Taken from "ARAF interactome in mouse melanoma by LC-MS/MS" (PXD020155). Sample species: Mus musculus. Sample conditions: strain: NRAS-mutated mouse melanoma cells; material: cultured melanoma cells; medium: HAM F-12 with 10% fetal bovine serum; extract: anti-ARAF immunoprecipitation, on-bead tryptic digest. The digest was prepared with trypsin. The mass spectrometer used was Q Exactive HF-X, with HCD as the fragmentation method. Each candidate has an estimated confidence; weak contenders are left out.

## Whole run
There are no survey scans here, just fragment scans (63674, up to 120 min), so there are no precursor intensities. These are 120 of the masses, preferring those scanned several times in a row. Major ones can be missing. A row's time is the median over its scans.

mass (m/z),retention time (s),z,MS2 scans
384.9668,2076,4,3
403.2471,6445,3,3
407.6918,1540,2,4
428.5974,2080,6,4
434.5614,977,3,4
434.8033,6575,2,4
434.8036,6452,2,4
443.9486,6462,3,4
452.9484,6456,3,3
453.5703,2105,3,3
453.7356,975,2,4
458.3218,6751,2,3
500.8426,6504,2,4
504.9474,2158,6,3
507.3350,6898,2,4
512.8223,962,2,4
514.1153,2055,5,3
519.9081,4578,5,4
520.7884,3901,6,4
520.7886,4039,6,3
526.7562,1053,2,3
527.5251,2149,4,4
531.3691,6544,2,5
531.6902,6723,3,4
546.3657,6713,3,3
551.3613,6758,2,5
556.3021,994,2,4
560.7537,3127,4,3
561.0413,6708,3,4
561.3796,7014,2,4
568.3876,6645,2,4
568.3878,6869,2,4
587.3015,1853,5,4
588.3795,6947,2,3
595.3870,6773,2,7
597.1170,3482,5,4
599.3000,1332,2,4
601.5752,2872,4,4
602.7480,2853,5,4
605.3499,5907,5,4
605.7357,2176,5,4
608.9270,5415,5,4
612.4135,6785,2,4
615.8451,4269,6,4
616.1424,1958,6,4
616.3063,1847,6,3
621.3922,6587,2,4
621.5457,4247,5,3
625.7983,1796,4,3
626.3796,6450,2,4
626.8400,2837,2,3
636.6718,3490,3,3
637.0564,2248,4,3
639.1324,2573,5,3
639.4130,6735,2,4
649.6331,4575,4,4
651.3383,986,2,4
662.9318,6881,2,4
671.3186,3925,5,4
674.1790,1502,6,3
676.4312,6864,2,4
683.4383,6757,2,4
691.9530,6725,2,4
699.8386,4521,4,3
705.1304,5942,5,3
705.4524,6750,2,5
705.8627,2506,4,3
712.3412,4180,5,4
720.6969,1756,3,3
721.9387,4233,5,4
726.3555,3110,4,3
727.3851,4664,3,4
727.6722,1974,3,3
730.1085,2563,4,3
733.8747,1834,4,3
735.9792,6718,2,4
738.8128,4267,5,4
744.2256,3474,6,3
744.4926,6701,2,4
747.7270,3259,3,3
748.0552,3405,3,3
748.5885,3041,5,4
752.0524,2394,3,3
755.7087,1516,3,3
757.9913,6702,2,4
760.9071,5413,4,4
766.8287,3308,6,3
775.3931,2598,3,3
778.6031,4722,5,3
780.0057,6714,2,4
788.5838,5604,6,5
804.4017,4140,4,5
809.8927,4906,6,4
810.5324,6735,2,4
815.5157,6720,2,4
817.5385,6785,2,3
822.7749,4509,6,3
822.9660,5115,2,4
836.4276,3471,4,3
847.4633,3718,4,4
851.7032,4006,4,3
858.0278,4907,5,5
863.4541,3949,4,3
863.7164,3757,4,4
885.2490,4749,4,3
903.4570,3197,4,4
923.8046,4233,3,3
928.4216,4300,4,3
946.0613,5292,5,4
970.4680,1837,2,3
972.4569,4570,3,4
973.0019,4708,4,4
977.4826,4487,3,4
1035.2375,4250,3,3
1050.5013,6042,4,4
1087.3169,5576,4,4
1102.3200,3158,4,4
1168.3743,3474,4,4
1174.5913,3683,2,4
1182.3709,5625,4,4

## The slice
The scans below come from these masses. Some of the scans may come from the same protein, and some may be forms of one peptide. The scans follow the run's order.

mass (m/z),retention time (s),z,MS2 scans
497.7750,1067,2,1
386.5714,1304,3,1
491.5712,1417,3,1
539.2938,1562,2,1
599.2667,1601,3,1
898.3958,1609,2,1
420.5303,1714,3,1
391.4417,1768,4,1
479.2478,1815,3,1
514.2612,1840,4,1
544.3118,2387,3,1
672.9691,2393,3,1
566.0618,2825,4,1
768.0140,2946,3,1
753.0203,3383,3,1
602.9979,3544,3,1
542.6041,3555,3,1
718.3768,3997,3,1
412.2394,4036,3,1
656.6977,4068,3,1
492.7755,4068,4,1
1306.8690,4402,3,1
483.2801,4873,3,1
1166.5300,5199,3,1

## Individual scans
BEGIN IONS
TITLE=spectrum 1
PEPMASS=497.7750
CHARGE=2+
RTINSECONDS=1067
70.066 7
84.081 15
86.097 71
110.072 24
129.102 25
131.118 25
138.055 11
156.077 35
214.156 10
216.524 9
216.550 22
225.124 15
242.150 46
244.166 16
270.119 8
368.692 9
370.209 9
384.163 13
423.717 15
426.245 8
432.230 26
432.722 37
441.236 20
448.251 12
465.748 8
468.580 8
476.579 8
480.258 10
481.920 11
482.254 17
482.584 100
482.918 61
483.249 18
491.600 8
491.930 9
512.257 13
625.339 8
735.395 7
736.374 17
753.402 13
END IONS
Leading candidate: IQQLKNNH - 99%
Protein: ATPase inhibitor, mitochondrial (Atp5if1, O35143)
Assignments:
156.077  y1
270.119  y2
384.163  y3
512.257  y4
625.339  y5
753.402  y6
441.236  y7 2+
242.150  b2
370.209  b3
736.374  y6-NH3
368.692  y6-NH3 2+
432.722  y7-NH3 2+
225.124  b2-NH3
214.156  a2
84.081  immonium K-NH3
86.097  immonium L/I
110.072  immonium H

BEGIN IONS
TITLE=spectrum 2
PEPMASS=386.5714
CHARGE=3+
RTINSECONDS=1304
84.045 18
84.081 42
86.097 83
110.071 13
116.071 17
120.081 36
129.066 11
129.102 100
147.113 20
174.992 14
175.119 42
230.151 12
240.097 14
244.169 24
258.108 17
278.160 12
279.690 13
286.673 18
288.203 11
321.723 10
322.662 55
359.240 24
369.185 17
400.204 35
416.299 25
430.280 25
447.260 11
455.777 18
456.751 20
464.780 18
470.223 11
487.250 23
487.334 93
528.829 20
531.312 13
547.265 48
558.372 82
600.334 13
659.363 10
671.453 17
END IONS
Leading candidate: TKEQLAALRK - 99%
Protein: ATPase inhibitor, mitochondrial (Atp5if1, O35143)
Assignments:
147.113  y1
416.299  y3
487.334  y4
244.169  y4 2+
558.372  y5
279.690  y5 2+
671.453  y6
464.780  y8 2+
528.829  y9 2+
230.151  b2
487.250  b4
600.334  b5
129.102  y1-H2O
455.777  y8-H2O 2+
470.223  b4-NH3
240.097  int(EQ-H2O)
258.108  int(EQ)
84.045  immonium E-H2O
84.081  immonium K-NH3
86.097  immonium L/I

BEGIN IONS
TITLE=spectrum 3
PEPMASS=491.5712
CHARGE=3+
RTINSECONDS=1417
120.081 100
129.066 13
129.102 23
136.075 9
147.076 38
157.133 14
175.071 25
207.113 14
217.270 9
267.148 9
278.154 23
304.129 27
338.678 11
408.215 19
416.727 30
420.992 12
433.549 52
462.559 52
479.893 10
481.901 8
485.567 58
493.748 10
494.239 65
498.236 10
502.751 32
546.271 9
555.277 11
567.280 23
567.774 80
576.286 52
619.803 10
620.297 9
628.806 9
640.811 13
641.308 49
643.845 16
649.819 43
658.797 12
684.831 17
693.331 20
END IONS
Leading candidate: SSFFGDRGSGSRGR - 90%
Protein: ATP-dependent RNA helicase DDX3X (Ddx3x, Q62167)
Assignments:
338.678  y7 2+
416.727  y8 2+
502.751  y10 2+
576.286  y11 2+
649.819  y12 2+
433.549  y12 3+
693.331  y13 2+
462.559  y13 3+
175.071  b2
408.215  y8-NH3 2+
493.748  y10-H2O 2+
494.239  y10-NH3 2+
567.280  y11-H2O 2+
567.774  y11-NH3 2+
640.811  y12-H2O 2+
641.308  y12-NH3 2+
304.129  b3-H2O
147.076  a2
485.567  p-H2O 3+
120.081  immonium F

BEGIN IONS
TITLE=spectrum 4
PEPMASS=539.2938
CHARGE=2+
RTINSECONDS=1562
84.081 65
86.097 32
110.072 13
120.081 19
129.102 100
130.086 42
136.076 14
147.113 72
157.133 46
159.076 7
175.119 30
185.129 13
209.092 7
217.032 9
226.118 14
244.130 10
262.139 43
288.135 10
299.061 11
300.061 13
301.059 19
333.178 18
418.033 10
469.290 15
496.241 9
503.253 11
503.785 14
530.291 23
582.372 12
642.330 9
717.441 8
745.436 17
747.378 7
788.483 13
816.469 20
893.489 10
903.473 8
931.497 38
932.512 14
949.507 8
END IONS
Leading candidate: ASFLRAQER - 90%
Protein: Large ribosomal subunit protein uL18 (Rpl5, P47962)
Assignments:
175.119  y1
503.253  y4
159.076  b2
903.473  b8
642.330  y5-NH3
288.135  b3-H2O
530.291  p-H2O 2+
86.097  immonium L/I
120.081  immonium F
Likely also present: ALQRIYADK, charge 2, m/z 539.31; its peaks: y1 147.113, b2 185.129, y2 262.139, y3 333.178, b4 469.290, y4 496.241, b5 582.372, b6 745.436, b7 816.469, y7 893.489, b8 931.497

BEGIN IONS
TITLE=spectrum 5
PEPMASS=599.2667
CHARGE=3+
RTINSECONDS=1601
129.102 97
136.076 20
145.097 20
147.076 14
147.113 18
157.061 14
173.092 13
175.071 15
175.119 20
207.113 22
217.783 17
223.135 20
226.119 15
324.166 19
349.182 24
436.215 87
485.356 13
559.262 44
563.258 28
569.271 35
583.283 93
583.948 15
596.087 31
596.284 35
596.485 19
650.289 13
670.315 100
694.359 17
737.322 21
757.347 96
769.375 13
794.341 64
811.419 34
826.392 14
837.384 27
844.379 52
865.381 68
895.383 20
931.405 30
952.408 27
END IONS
Leading candidate: DYRQSSGASSSSFSSSR - 99%
Protein: ATP-dependent RNA helicase DDX3X (Ddx3x, Q62167)
Assignments:
175.119  y1
349.182  y3
436.215  y4
583.283  y5
670.315  y6
757.347  y7
844.379  y8
931.405  y9
563.258  b4
650.289  b5
737.322  b6
794.341  b7
865.381  b8
952.408  b9
837.384  a8
147.076  int(SS-CO)
157.061  int(SS-H2O)
175.071  int(SS)
136.076  immonium Y

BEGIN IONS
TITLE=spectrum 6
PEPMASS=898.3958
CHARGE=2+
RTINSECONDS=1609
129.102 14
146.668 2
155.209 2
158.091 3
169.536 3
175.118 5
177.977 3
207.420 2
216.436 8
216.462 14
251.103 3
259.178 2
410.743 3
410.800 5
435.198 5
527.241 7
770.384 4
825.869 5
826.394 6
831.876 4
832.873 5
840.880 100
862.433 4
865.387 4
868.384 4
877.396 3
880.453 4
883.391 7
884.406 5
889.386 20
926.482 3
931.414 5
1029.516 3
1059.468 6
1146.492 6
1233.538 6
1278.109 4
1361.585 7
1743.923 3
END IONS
Same neutral mass as scan 5, at another charge and at about the same time. Recurring here: scan 5's b8, y1 and y9.
Leading candidate: DYRQSSGASSSSFSSSR - 90%
Protein: ATP-dependent RNA helicase DDX3X (Ddx3x, Q62167)
Assignments:
175.118  y1
931.414  y9
1059.468  y11
1146.492  y12
1233.538  y13
1361.585  y14
840.880  y16 2+
435.198  b3
865.387  b8
158.091  y1-NH3
831.876  y16-H2O 2+
251.103  a2
889.386  p-H2O 2+

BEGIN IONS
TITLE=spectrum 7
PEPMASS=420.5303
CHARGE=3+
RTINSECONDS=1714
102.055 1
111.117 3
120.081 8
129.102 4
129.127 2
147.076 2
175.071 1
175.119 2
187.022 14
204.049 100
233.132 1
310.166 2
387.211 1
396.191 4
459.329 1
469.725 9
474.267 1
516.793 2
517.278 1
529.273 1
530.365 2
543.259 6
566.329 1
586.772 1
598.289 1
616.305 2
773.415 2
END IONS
Relative to scan 3, the neutral mass is about 213.12 Da lighter. Recurring here: scan 3's b2. Shifted by that mass, divided by the ion's charge: scan 3's y8 2+ to 310.166 (y6 2+ here), y10 2+ to 396.191 (y8 2+ here), y11 2+ to 469.725 (y9 2+ here), y12 2+ to 543.259 (y10 2+ here), y13 2+ to 586.772 (y11 2+ here).
Leading candidate: SSFFGDRGSGSR - 99%
Protein: ATP-dependent RNA helicase DDX3X (Ddx3x, Q62167)
Assignments:
175.119  y1
310.166  y6 2+
396.191  y8 2+
469.725  y9 2+
543.259  y10 2+
586.772  y11 2+
175.071  b2
147.076  a2
120.081  immonium F
Likely also present: ERSGVSLAALKK, charge 3, m/z 420.25; its peaks: y4 459.329, b5 529.273, y5 530.365, b6 616.305

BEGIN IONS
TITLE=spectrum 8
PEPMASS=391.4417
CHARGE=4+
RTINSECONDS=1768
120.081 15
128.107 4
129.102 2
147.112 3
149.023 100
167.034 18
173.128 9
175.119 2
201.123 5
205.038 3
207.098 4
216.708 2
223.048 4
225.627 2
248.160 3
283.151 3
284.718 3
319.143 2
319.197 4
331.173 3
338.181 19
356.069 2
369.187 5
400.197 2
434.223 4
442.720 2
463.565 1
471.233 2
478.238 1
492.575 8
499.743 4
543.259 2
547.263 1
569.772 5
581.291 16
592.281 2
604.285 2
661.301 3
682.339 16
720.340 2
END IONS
Leading candidate: SSRFSGGFGARDYR - 99%
Protein: ATP-dependent RNA helicase DDX3X (Ddx3x, Q62167)
Assignments:
175.119  y1
338.181  y2
369.187  y6 2+
442.720  y7 2+
471.233  y8 2+
499.743  y9 2+
543.259  y10 2+
463.565  y12 3+
492.575  y13 3+
331.173  b3
478.238  b4
592.281  y4-NH3
720.340  y6-NH3
547.263  b5-H2O
604.285  b6-H2O
661.301  b7-H2O
120.081  immonium F
Likely also present: VTFDATK, charge 2, m/z 391.21; its peaks: y1 147.112, b2 201.123, y2 248.160, y3 319.197, y4 434.223, y5 581.291, y6 682.339

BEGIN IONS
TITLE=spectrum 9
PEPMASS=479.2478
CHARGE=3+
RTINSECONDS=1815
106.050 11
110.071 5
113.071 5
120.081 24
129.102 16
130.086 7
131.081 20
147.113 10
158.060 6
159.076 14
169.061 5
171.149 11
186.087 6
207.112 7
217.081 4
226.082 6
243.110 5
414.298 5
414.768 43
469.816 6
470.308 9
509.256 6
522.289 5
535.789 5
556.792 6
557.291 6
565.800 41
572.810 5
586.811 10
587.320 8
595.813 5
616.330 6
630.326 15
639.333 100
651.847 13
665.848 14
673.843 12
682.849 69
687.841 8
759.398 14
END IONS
Leading candidate: ASFLRAQERAAES - 90%
Protein: Large ribosomal subunit protein uL18 (Rpl5, P47962)
Assignments:
106.050  y1
509.256  y9 2+
639.333  y11 2+
682.849  y12 2+
159.076  b2
665.848  b12 2+
217.081  y2-H2O
630.326  y11-H2O 2+
673.843  y12-H2O 2+
557.291  b10-NH3 2+
131.081  a2
120.081  immonium F

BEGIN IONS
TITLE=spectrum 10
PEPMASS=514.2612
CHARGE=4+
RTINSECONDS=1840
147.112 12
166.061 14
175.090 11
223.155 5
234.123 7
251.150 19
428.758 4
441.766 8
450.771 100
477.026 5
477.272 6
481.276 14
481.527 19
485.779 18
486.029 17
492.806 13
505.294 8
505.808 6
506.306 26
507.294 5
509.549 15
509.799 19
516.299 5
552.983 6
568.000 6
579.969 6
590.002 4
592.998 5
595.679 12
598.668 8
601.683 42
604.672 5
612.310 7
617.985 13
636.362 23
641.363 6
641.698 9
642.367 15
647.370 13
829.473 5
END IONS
Leading candidate: AMNGESLDGRQIRVDHAGK - 60%; none of these - 40%
Protein: RNA-binding protein 3 (Rbm3, O89086), if the peptide is right
Assignments:
147.112  y1
579.969  y16 3+
617.985  y17 3+
175.090  a2

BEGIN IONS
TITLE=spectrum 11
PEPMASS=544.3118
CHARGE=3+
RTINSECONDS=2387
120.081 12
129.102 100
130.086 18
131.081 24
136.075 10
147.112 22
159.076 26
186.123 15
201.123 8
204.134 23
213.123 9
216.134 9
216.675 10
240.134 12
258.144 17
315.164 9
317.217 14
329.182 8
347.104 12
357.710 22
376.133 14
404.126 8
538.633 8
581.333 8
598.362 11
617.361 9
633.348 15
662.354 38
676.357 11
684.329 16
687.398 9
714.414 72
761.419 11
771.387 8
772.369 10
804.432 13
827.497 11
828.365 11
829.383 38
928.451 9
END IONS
Leading candidate: KEMVTSKLPNSVLGK - 99%
Protein: EH domain-containing protein 4 (Ehd4, Q9EQP2)
Assignments:
147.112  y1
204.134  y2
317.217  y3
617.361  y6
714.414  y7
357.710  y7 2+
827.497  y8
687.398  y13 2+
258.144  b2
804.432  b7
129.102  y1-H2O
130.086  y1-NH3
186.123  y2-H2O
240.134  b2-H2O
538.633  p-NH3 3+

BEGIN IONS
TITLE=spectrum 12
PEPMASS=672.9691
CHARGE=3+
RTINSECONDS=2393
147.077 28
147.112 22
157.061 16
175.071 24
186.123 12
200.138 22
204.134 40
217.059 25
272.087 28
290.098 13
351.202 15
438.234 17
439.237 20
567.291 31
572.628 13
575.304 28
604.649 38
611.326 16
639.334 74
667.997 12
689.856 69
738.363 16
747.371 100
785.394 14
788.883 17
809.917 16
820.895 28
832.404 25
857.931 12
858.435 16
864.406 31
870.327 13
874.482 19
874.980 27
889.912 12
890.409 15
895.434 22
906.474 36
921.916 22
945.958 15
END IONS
Leading candidate: SSDSM[Oxidation]DTGAGSIREAGGAFGK - 99%
Protein: ATPase inhibitor, mitochondrial (Atp5if1, O35143)
Assignments:
147.112  y1
204.134  y2
351.202  y3
575.304  y12 2+
639.334  y14 2+
689.856  y15 2+
747.371  y16 2+
820.895  y17 2+
864.406  y18 2+
921.916  y19 2+
175.071  b2
290.098  b3
186.123  y2-H2O
738.363  y16-H2O 2+
832.404  y18-CH4SO 2+
889.912  y19-CH4SO 2+
157.061  b2-H2O
272.087  b3-H2O
147.077  a2
890.409  y19-CH4SO 2+ isotope

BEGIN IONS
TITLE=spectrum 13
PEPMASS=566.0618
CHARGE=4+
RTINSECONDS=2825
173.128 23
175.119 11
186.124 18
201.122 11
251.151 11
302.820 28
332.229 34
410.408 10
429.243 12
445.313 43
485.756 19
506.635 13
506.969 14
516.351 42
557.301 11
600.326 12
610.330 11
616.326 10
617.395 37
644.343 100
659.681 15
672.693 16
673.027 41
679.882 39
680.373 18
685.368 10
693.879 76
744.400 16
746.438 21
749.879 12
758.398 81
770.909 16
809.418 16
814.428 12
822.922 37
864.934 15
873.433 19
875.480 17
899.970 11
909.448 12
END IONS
Leading candidate: no reliable match

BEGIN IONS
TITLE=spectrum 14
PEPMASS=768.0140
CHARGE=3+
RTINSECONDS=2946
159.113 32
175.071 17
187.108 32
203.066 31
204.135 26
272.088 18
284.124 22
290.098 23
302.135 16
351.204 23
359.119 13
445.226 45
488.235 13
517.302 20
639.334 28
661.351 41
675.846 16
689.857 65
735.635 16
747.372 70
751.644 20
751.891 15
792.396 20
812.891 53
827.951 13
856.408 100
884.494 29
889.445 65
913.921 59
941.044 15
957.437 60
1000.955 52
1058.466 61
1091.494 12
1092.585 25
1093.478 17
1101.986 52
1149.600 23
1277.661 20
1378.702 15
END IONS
Against scan 12, this peptide measures about 285.13 Da heavier. Recurring here: that scan's y2, y3, y14 2+, y15 2+ and y16 2+.
Leading candidate: VSDSSDSMDTGAGSIREAGGAFGK - 99%
Protein: ATPase inhibitor, mitochondrial (Atp5if1, O35143)
Assignments:
204.135  y2
351.204  y3
1092.585  y11
1149.600  y12
1277.661  y14
639.334  y14 2+
1378.702  y15
689.857  y15 2+
747.372  y16 2+
812.891  y17 2+
856.408  y18 2+
913.921  y19 2+
957.437  y20 2+
1000.955  y21 2+
1058.466  y22 2+
1101.986  y23 2+
187.108  b2
302.135  b3
1093.478  y23-NH3 2+
284.124  b3-H2O
159.113  a2
175.071  int(SS)
203.066  int(SD)
272.088  int(SDS-H2O)
290.098  int(SDS)

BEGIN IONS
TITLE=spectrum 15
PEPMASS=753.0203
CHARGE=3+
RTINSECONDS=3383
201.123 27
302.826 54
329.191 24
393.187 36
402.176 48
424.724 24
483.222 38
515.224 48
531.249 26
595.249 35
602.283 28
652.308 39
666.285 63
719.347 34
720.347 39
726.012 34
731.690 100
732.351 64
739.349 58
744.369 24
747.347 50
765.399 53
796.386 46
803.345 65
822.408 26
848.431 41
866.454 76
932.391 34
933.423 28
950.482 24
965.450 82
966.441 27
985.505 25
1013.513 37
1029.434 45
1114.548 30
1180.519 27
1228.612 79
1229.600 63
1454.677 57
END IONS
Leading candidate: SRGFGFITFTNPEHASDAM[Oxidation]R - 99%
Protein: RNA-binding protein 3 (Rbm3, O89086)
Assignments:
393.187  y3
595.249  y5
666.285  y6
803.345  y7
402.176  y7 2+
932.391  y8
1029.434  y9
515.224  y9 2+
652.308  b6
765.399  b7
866.454  b8
1013.513  b9
1114.548  b10
1228.612  b11
796.386  b14 2+
329.191  y3-CH4SO
531.249  y5-CH4SO
602.283  y6-CH4SO
739.349  y7-CH4SO
483.222  y9-CH4SO 2+
848.431  b8-H2O
424.724  b8-H2O 2+
719.347  b13-NH3 2+
731.690  p-CH4SO 3+
747.347  p-NH3 3+

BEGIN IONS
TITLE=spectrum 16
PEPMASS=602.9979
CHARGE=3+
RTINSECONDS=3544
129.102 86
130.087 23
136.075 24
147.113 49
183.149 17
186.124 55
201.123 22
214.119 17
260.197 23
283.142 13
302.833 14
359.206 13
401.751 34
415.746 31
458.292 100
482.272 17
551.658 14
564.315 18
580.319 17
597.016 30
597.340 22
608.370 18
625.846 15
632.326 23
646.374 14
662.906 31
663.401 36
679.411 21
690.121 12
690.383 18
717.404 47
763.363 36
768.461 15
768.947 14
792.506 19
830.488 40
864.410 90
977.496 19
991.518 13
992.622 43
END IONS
Leading candidate: FARVKDLLTMNEELK - 99%
Protein: Transcription initiation factor TFIID subunit 13 (Taf13, P61216)
Assignments:
147.113  y1
260.197  y2
632.326  y5
763.363  y6
864.410  y7
977.496  y8
717.404  b6
359.206  b6 2+
830.488  b7
415.746  b7 2+
129.102  y1-H2O
130.087  y1-NH3

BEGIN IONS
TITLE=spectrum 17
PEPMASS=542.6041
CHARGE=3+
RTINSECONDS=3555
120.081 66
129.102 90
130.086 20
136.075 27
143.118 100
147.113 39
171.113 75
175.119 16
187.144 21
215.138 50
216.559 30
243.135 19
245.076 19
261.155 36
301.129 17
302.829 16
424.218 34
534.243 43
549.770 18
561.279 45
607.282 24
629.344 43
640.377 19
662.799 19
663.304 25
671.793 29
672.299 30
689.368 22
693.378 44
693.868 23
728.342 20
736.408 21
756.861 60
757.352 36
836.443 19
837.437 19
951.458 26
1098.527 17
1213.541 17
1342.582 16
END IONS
Leading candidate: LGLEDFDFKHYNK - 99%
Protein: PAN2-PAN3 deadenylation complex catalytic subunit Pan2 (Pan2, Q8BGF7)
Assignments:
147.113  y1
261.155  y2
424.218  y3
561.279  y4
689.368  y5
836.443  y6
951.458  y7
1098.527  y8
549.770  y8 2+
1213.541  y9
607.282  y9 2+
1342.582  y10
728.342  y11 2+
756.861  y12 2+
171.113  b2
129.102  y1-H2O
130.086  y1-NH3
662.799  y10-H2O 2+
663.304  y10-NH3 2+
143.118  a2
215.138  int(LE-CO)
243.135  int(LE)
245.076  int(ED)
301.129  int(HY)
120.081  immonium F
136.075  immonium Y

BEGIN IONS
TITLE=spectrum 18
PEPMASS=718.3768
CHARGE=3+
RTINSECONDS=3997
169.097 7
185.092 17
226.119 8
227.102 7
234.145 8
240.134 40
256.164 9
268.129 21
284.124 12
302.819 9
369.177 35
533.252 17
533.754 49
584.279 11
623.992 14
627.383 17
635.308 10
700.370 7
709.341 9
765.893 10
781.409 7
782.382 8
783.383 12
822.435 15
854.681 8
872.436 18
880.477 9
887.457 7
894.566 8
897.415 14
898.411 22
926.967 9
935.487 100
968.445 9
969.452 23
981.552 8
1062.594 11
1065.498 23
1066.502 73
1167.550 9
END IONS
Leading candidate: [Acetyl]-AAVPELLEQQEEDRSKLR - 90%
Protein: Sorting nexin-5 (Snx5, Q9D8U8)
Assignments:
709.341  y11 2+
765.893  y12 2+
822.435  y13 2+
935.487  y15 2+
623.992  y15 3+
185.092  b2
926.967  y15-NH3 2+
256.164  a3

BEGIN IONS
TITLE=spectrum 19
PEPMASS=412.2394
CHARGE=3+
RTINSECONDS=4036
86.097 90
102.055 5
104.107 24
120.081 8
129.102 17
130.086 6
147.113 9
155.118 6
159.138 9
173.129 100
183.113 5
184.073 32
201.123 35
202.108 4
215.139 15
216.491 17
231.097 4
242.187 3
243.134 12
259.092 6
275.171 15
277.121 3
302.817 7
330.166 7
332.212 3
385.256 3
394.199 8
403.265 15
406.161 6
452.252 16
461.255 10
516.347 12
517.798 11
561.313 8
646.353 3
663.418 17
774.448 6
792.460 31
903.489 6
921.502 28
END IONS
Leading candidate: LSLEEFIKGAK - 99%
Protein: Hippocalcin-like protein 1 (Hpcal1, P62748)
Assignments:
147.113  y1
275.171  y3
403.265  y4
516.347  y5
663.418  y6
332.212  y6 2+
792.460  y7
921.502  y8
461.255  y8 2+
517.798  y9 2+
561.313  y10 2+
201.123  b2
129.102  y1-H2O
130.086  y1-NH3
385.256  y4-H2O
774.448  y7-H2O
903.489  y8-H2O
452.252  y8-H2O 2+
183.113  b2-H2O
173.129  a2
215.139  int(LE-CO)
231.097  int(EE-CO)
242.187  int(IK)
243.134  int(LE)
259.092  int(EE)
330.166  int(SLE)
406.161  int(EEF)
86.097  immonium L/I
102.055  immonium E
120.081  immonium F

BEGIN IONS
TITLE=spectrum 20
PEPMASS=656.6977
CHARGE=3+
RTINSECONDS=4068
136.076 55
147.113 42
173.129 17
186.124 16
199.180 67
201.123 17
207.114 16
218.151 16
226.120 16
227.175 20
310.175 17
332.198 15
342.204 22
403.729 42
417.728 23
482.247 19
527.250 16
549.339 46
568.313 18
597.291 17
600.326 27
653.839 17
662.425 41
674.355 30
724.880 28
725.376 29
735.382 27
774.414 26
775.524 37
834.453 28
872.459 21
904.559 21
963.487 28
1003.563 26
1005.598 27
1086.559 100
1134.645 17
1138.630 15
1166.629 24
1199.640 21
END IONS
Leading candidate: KARESYVETELIFALAK - 99%
Protein: Clathrin heavy chain 1 (Cltc, Q68FD5)
Assignments:
147.113  y1
218.151  y2
549.339  y5
662.425  y6
904.559  y8
1005.598  y9
1134.645  y10
735.382  b6
834.453  b7
417.728  b7 2+
963.487  b8
482.247  b8 2+
597.291  b10 2+
653.839  b11 2+
201.123  y2-NH3
332.198  int(IFA)
136.076  immonium Y

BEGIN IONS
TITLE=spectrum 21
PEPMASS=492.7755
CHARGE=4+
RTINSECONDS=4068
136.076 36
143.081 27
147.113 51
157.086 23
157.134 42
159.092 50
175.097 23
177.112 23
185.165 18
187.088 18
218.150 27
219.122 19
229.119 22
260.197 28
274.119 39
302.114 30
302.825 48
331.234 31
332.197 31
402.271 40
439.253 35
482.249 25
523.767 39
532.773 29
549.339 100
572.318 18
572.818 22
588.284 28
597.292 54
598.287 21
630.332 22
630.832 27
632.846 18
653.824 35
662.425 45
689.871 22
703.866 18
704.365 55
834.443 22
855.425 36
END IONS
The same neutral mass as scan 20, in a different charge state and at about the same time. Shared peaks include that scan's b7, b8 2+, b10 2+, y1, y2, y5 and y6.
Leading candidate: KARESYVETELIFALAK - 99%
Protein: Clathrin heavy chain 1 (Cltc, Q68FD5)
Assignments:
147.113  y1
218.150  y2
331.234  y3
402.271  y4
549.339  y5
662.425  y6
572.318  b5
834.443  b7
482.249  b8 2+
532.773  b9 2+
597.292  b10 2+
523.767  b9-H2O 2+
588.284  b10-H2O 2+
229.119  int(VE)
332.197  int(IFA)
136.076  immonium Y

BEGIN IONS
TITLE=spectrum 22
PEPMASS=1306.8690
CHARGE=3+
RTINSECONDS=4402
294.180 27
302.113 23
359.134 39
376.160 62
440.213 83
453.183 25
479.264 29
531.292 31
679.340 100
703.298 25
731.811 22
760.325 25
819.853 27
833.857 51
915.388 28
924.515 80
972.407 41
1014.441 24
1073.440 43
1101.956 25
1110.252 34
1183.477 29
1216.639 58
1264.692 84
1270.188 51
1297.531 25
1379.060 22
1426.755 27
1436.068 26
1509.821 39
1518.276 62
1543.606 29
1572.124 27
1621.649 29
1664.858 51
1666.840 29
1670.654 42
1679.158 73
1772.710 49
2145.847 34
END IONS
Leading candidate: SGGGGHGGSRGFGGGGYGGFYNSDGYGGNYNSQGVDWWGN - 90%
Protein: ATP-dependent RNA helicase DDX3X (Ddx3x, Q62167)
Assignments:
376.160  y3
453.183  b6
1014.441  b12
703.298  b17 2+
731.811  b18 2+
760.325  b19 2+
833.857  b20 2+
915.388  b21 2+
972.407  b22 2+
2145.847  b24
1073.440  b24 2+
1101.956  b25 2+
1183.477  b26 2+
1297.531  b29 2+
1379.060  b30 2+
1436.068  b31 2+
1543.606  b33 2+
1572.124  b34 2+
1621.649  b35 2+
1679.158  b36 2+
359.134  y3-NH3
1670.654  b36-NH3 2+
302.113  int(DW)

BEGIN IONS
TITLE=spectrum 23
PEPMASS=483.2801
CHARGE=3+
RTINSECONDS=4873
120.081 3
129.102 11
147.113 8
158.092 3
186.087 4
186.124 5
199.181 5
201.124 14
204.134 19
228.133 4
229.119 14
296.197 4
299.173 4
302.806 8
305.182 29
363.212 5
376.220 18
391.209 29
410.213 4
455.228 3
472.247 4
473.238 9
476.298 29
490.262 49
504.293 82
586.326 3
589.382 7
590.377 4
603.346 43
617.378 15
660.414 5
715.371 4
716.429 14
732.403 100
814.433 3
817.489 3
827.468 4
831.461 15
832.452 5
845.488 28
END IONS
Leading candidate: RSFLLDLLNATGK - 99%
Protein: ATP-dependent RNA helicase DDX3X (Ddx3x, Q62167) (or a close relative)
Assignments:
147.113  y1
204.134  y2
305.182  y3
376.220  y4
490.262  y5
603.346  y6
716.429  y7
831.461  y8
391.209  b3
504.293  b4
617.378  b5
732.403  b6
845.488  b7
129.102  y1-H2O
186.124  y2-H2O
472.247  y5-H2O
473.238  y5-NH3
814.433  y8-NH3
715.371  b6-NH3
363.212  a3
476.298  a4
589.382  a5
817.489  a7
158.092  int(NA-CO)
186.087  int(NA)
201.124  int(LD-CO)
228.133  int(LN)
229.119  int(LD)
299.173  int(LNA)
120.081  immonium F

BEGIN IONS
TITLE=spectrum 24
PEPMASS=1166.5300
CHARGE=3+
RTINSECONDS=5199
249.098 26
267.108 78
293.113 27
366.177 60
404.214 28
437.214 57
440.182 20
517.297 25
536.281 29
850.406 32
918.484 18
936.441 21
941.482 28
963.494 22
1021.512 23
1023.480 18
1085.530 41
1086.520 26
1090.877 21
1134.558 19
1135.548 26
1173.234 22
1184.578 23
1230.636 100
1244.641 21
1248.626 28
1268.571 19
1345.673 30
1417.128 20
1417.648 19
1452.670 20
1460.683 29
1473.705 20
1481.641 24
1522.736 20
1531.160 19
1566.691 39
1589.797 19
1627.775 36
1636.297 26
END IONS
Leading candidate: S[Phospho]HVAVENALGLDQQFAGLDLNSSDNQSGGSTASK - 30%; none of these - 70%
Protein: ATP-dependent RNA helicase DDX3X (Ddx3x, Q62167), if the peptide is right
Assignments:
936.441  y10
1452.670  y15
1023.480  b19 2+
1268.571  b12-H2O

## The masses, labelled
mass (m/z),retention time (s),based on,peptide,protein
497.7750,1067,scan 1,IQQLKNNH,Atp5if1
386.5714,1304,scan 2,TKEQLAALRK,Atp5if1
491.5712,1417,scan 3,SSFFGDRGSGSRGR,Ddx3x
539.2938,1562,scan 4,ASFLRAQER,Rpl5
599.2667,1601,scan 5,DYRQSSGASSSSFSSSR,Ddx3x
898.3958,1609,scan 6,DYRQSSGASSSSFSSSR,Ddx3x
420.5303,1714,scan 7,SSFFGDRGSGSR,Ddx3x
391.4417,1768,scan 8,SSRFSGGFGARDYR,Ddx3x
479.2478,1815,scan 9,ASFLRAQERAAES,Rpl5
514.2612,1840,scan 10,AMNGESLDGRQIRVDHAGK (uncertain),"Rbm3, if the peptide is right"
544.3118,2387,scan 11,KEMVTSKLPNSVLGK,Ehd4
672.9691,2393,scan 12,SSDSM[Oxidation]DTGAGSIREAGGAFGK,Atp5if1
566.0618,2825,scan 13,unknown,-
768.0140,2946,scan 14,VSDSSDSMDTGAGSIREAGGAFGK,Atp5if1
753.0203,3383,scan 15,SRGFGFITFTNPEHASDAM[Oxidation]R,Rbm3
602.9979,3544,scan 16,FARVKDLLTMNEELK,Taf13
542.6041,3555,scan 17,LGLEDFDFKHYNK,Pan2
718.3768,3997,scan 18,[Acetyl]-AAVPELLEQQEEDRSKLR,Snx5
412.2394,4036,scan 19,LSLEEFIKGAK,Hpcal1
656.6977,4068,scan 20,KARESYVETELIFALAK,Cltc
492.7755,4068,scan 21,KARESYVETELIFALAK,Cltc
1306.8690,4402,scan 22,SGGGGHGGSRGFGGGGYGGFYNSDGYGGNYNSQGVDWWGN,Ddx3x
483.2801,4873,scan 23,RSFLLDLLNATGK,Ddx3x (or a close relative)
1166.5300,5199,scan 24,S[Phospho]HVAVENALGLDQQFAGLDLNSSDNQSGGSTASK (only a guess),"Ddx3x, if the peptide is right"

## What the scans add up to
- Scans 1, 2, 12 and 14: 4 peptides of ATPase inhibitor, mitochondrial (Atp5if1, O35143). These scans cover residues 26-49, 63-72 and 99-106 of its 106 residues.
- Scans 3, 5, 6, 7, 8, 22 and 23: 6 peptides of ATP-dependent RNA helicase DDX3X (Ddx3x, Q62167). These scans cover residues 82-95, 428-440, 590-617 and 623-662 of its 662 residues. 1 of the peptides could also come from a close relative. Scan 24 may belong here too.
- Scans 4 and 9: 2 peptides of Large ribosomal subunit protein uL18 (Rpl5, P47962). These scans cover residues 285-297 of its 297 residues.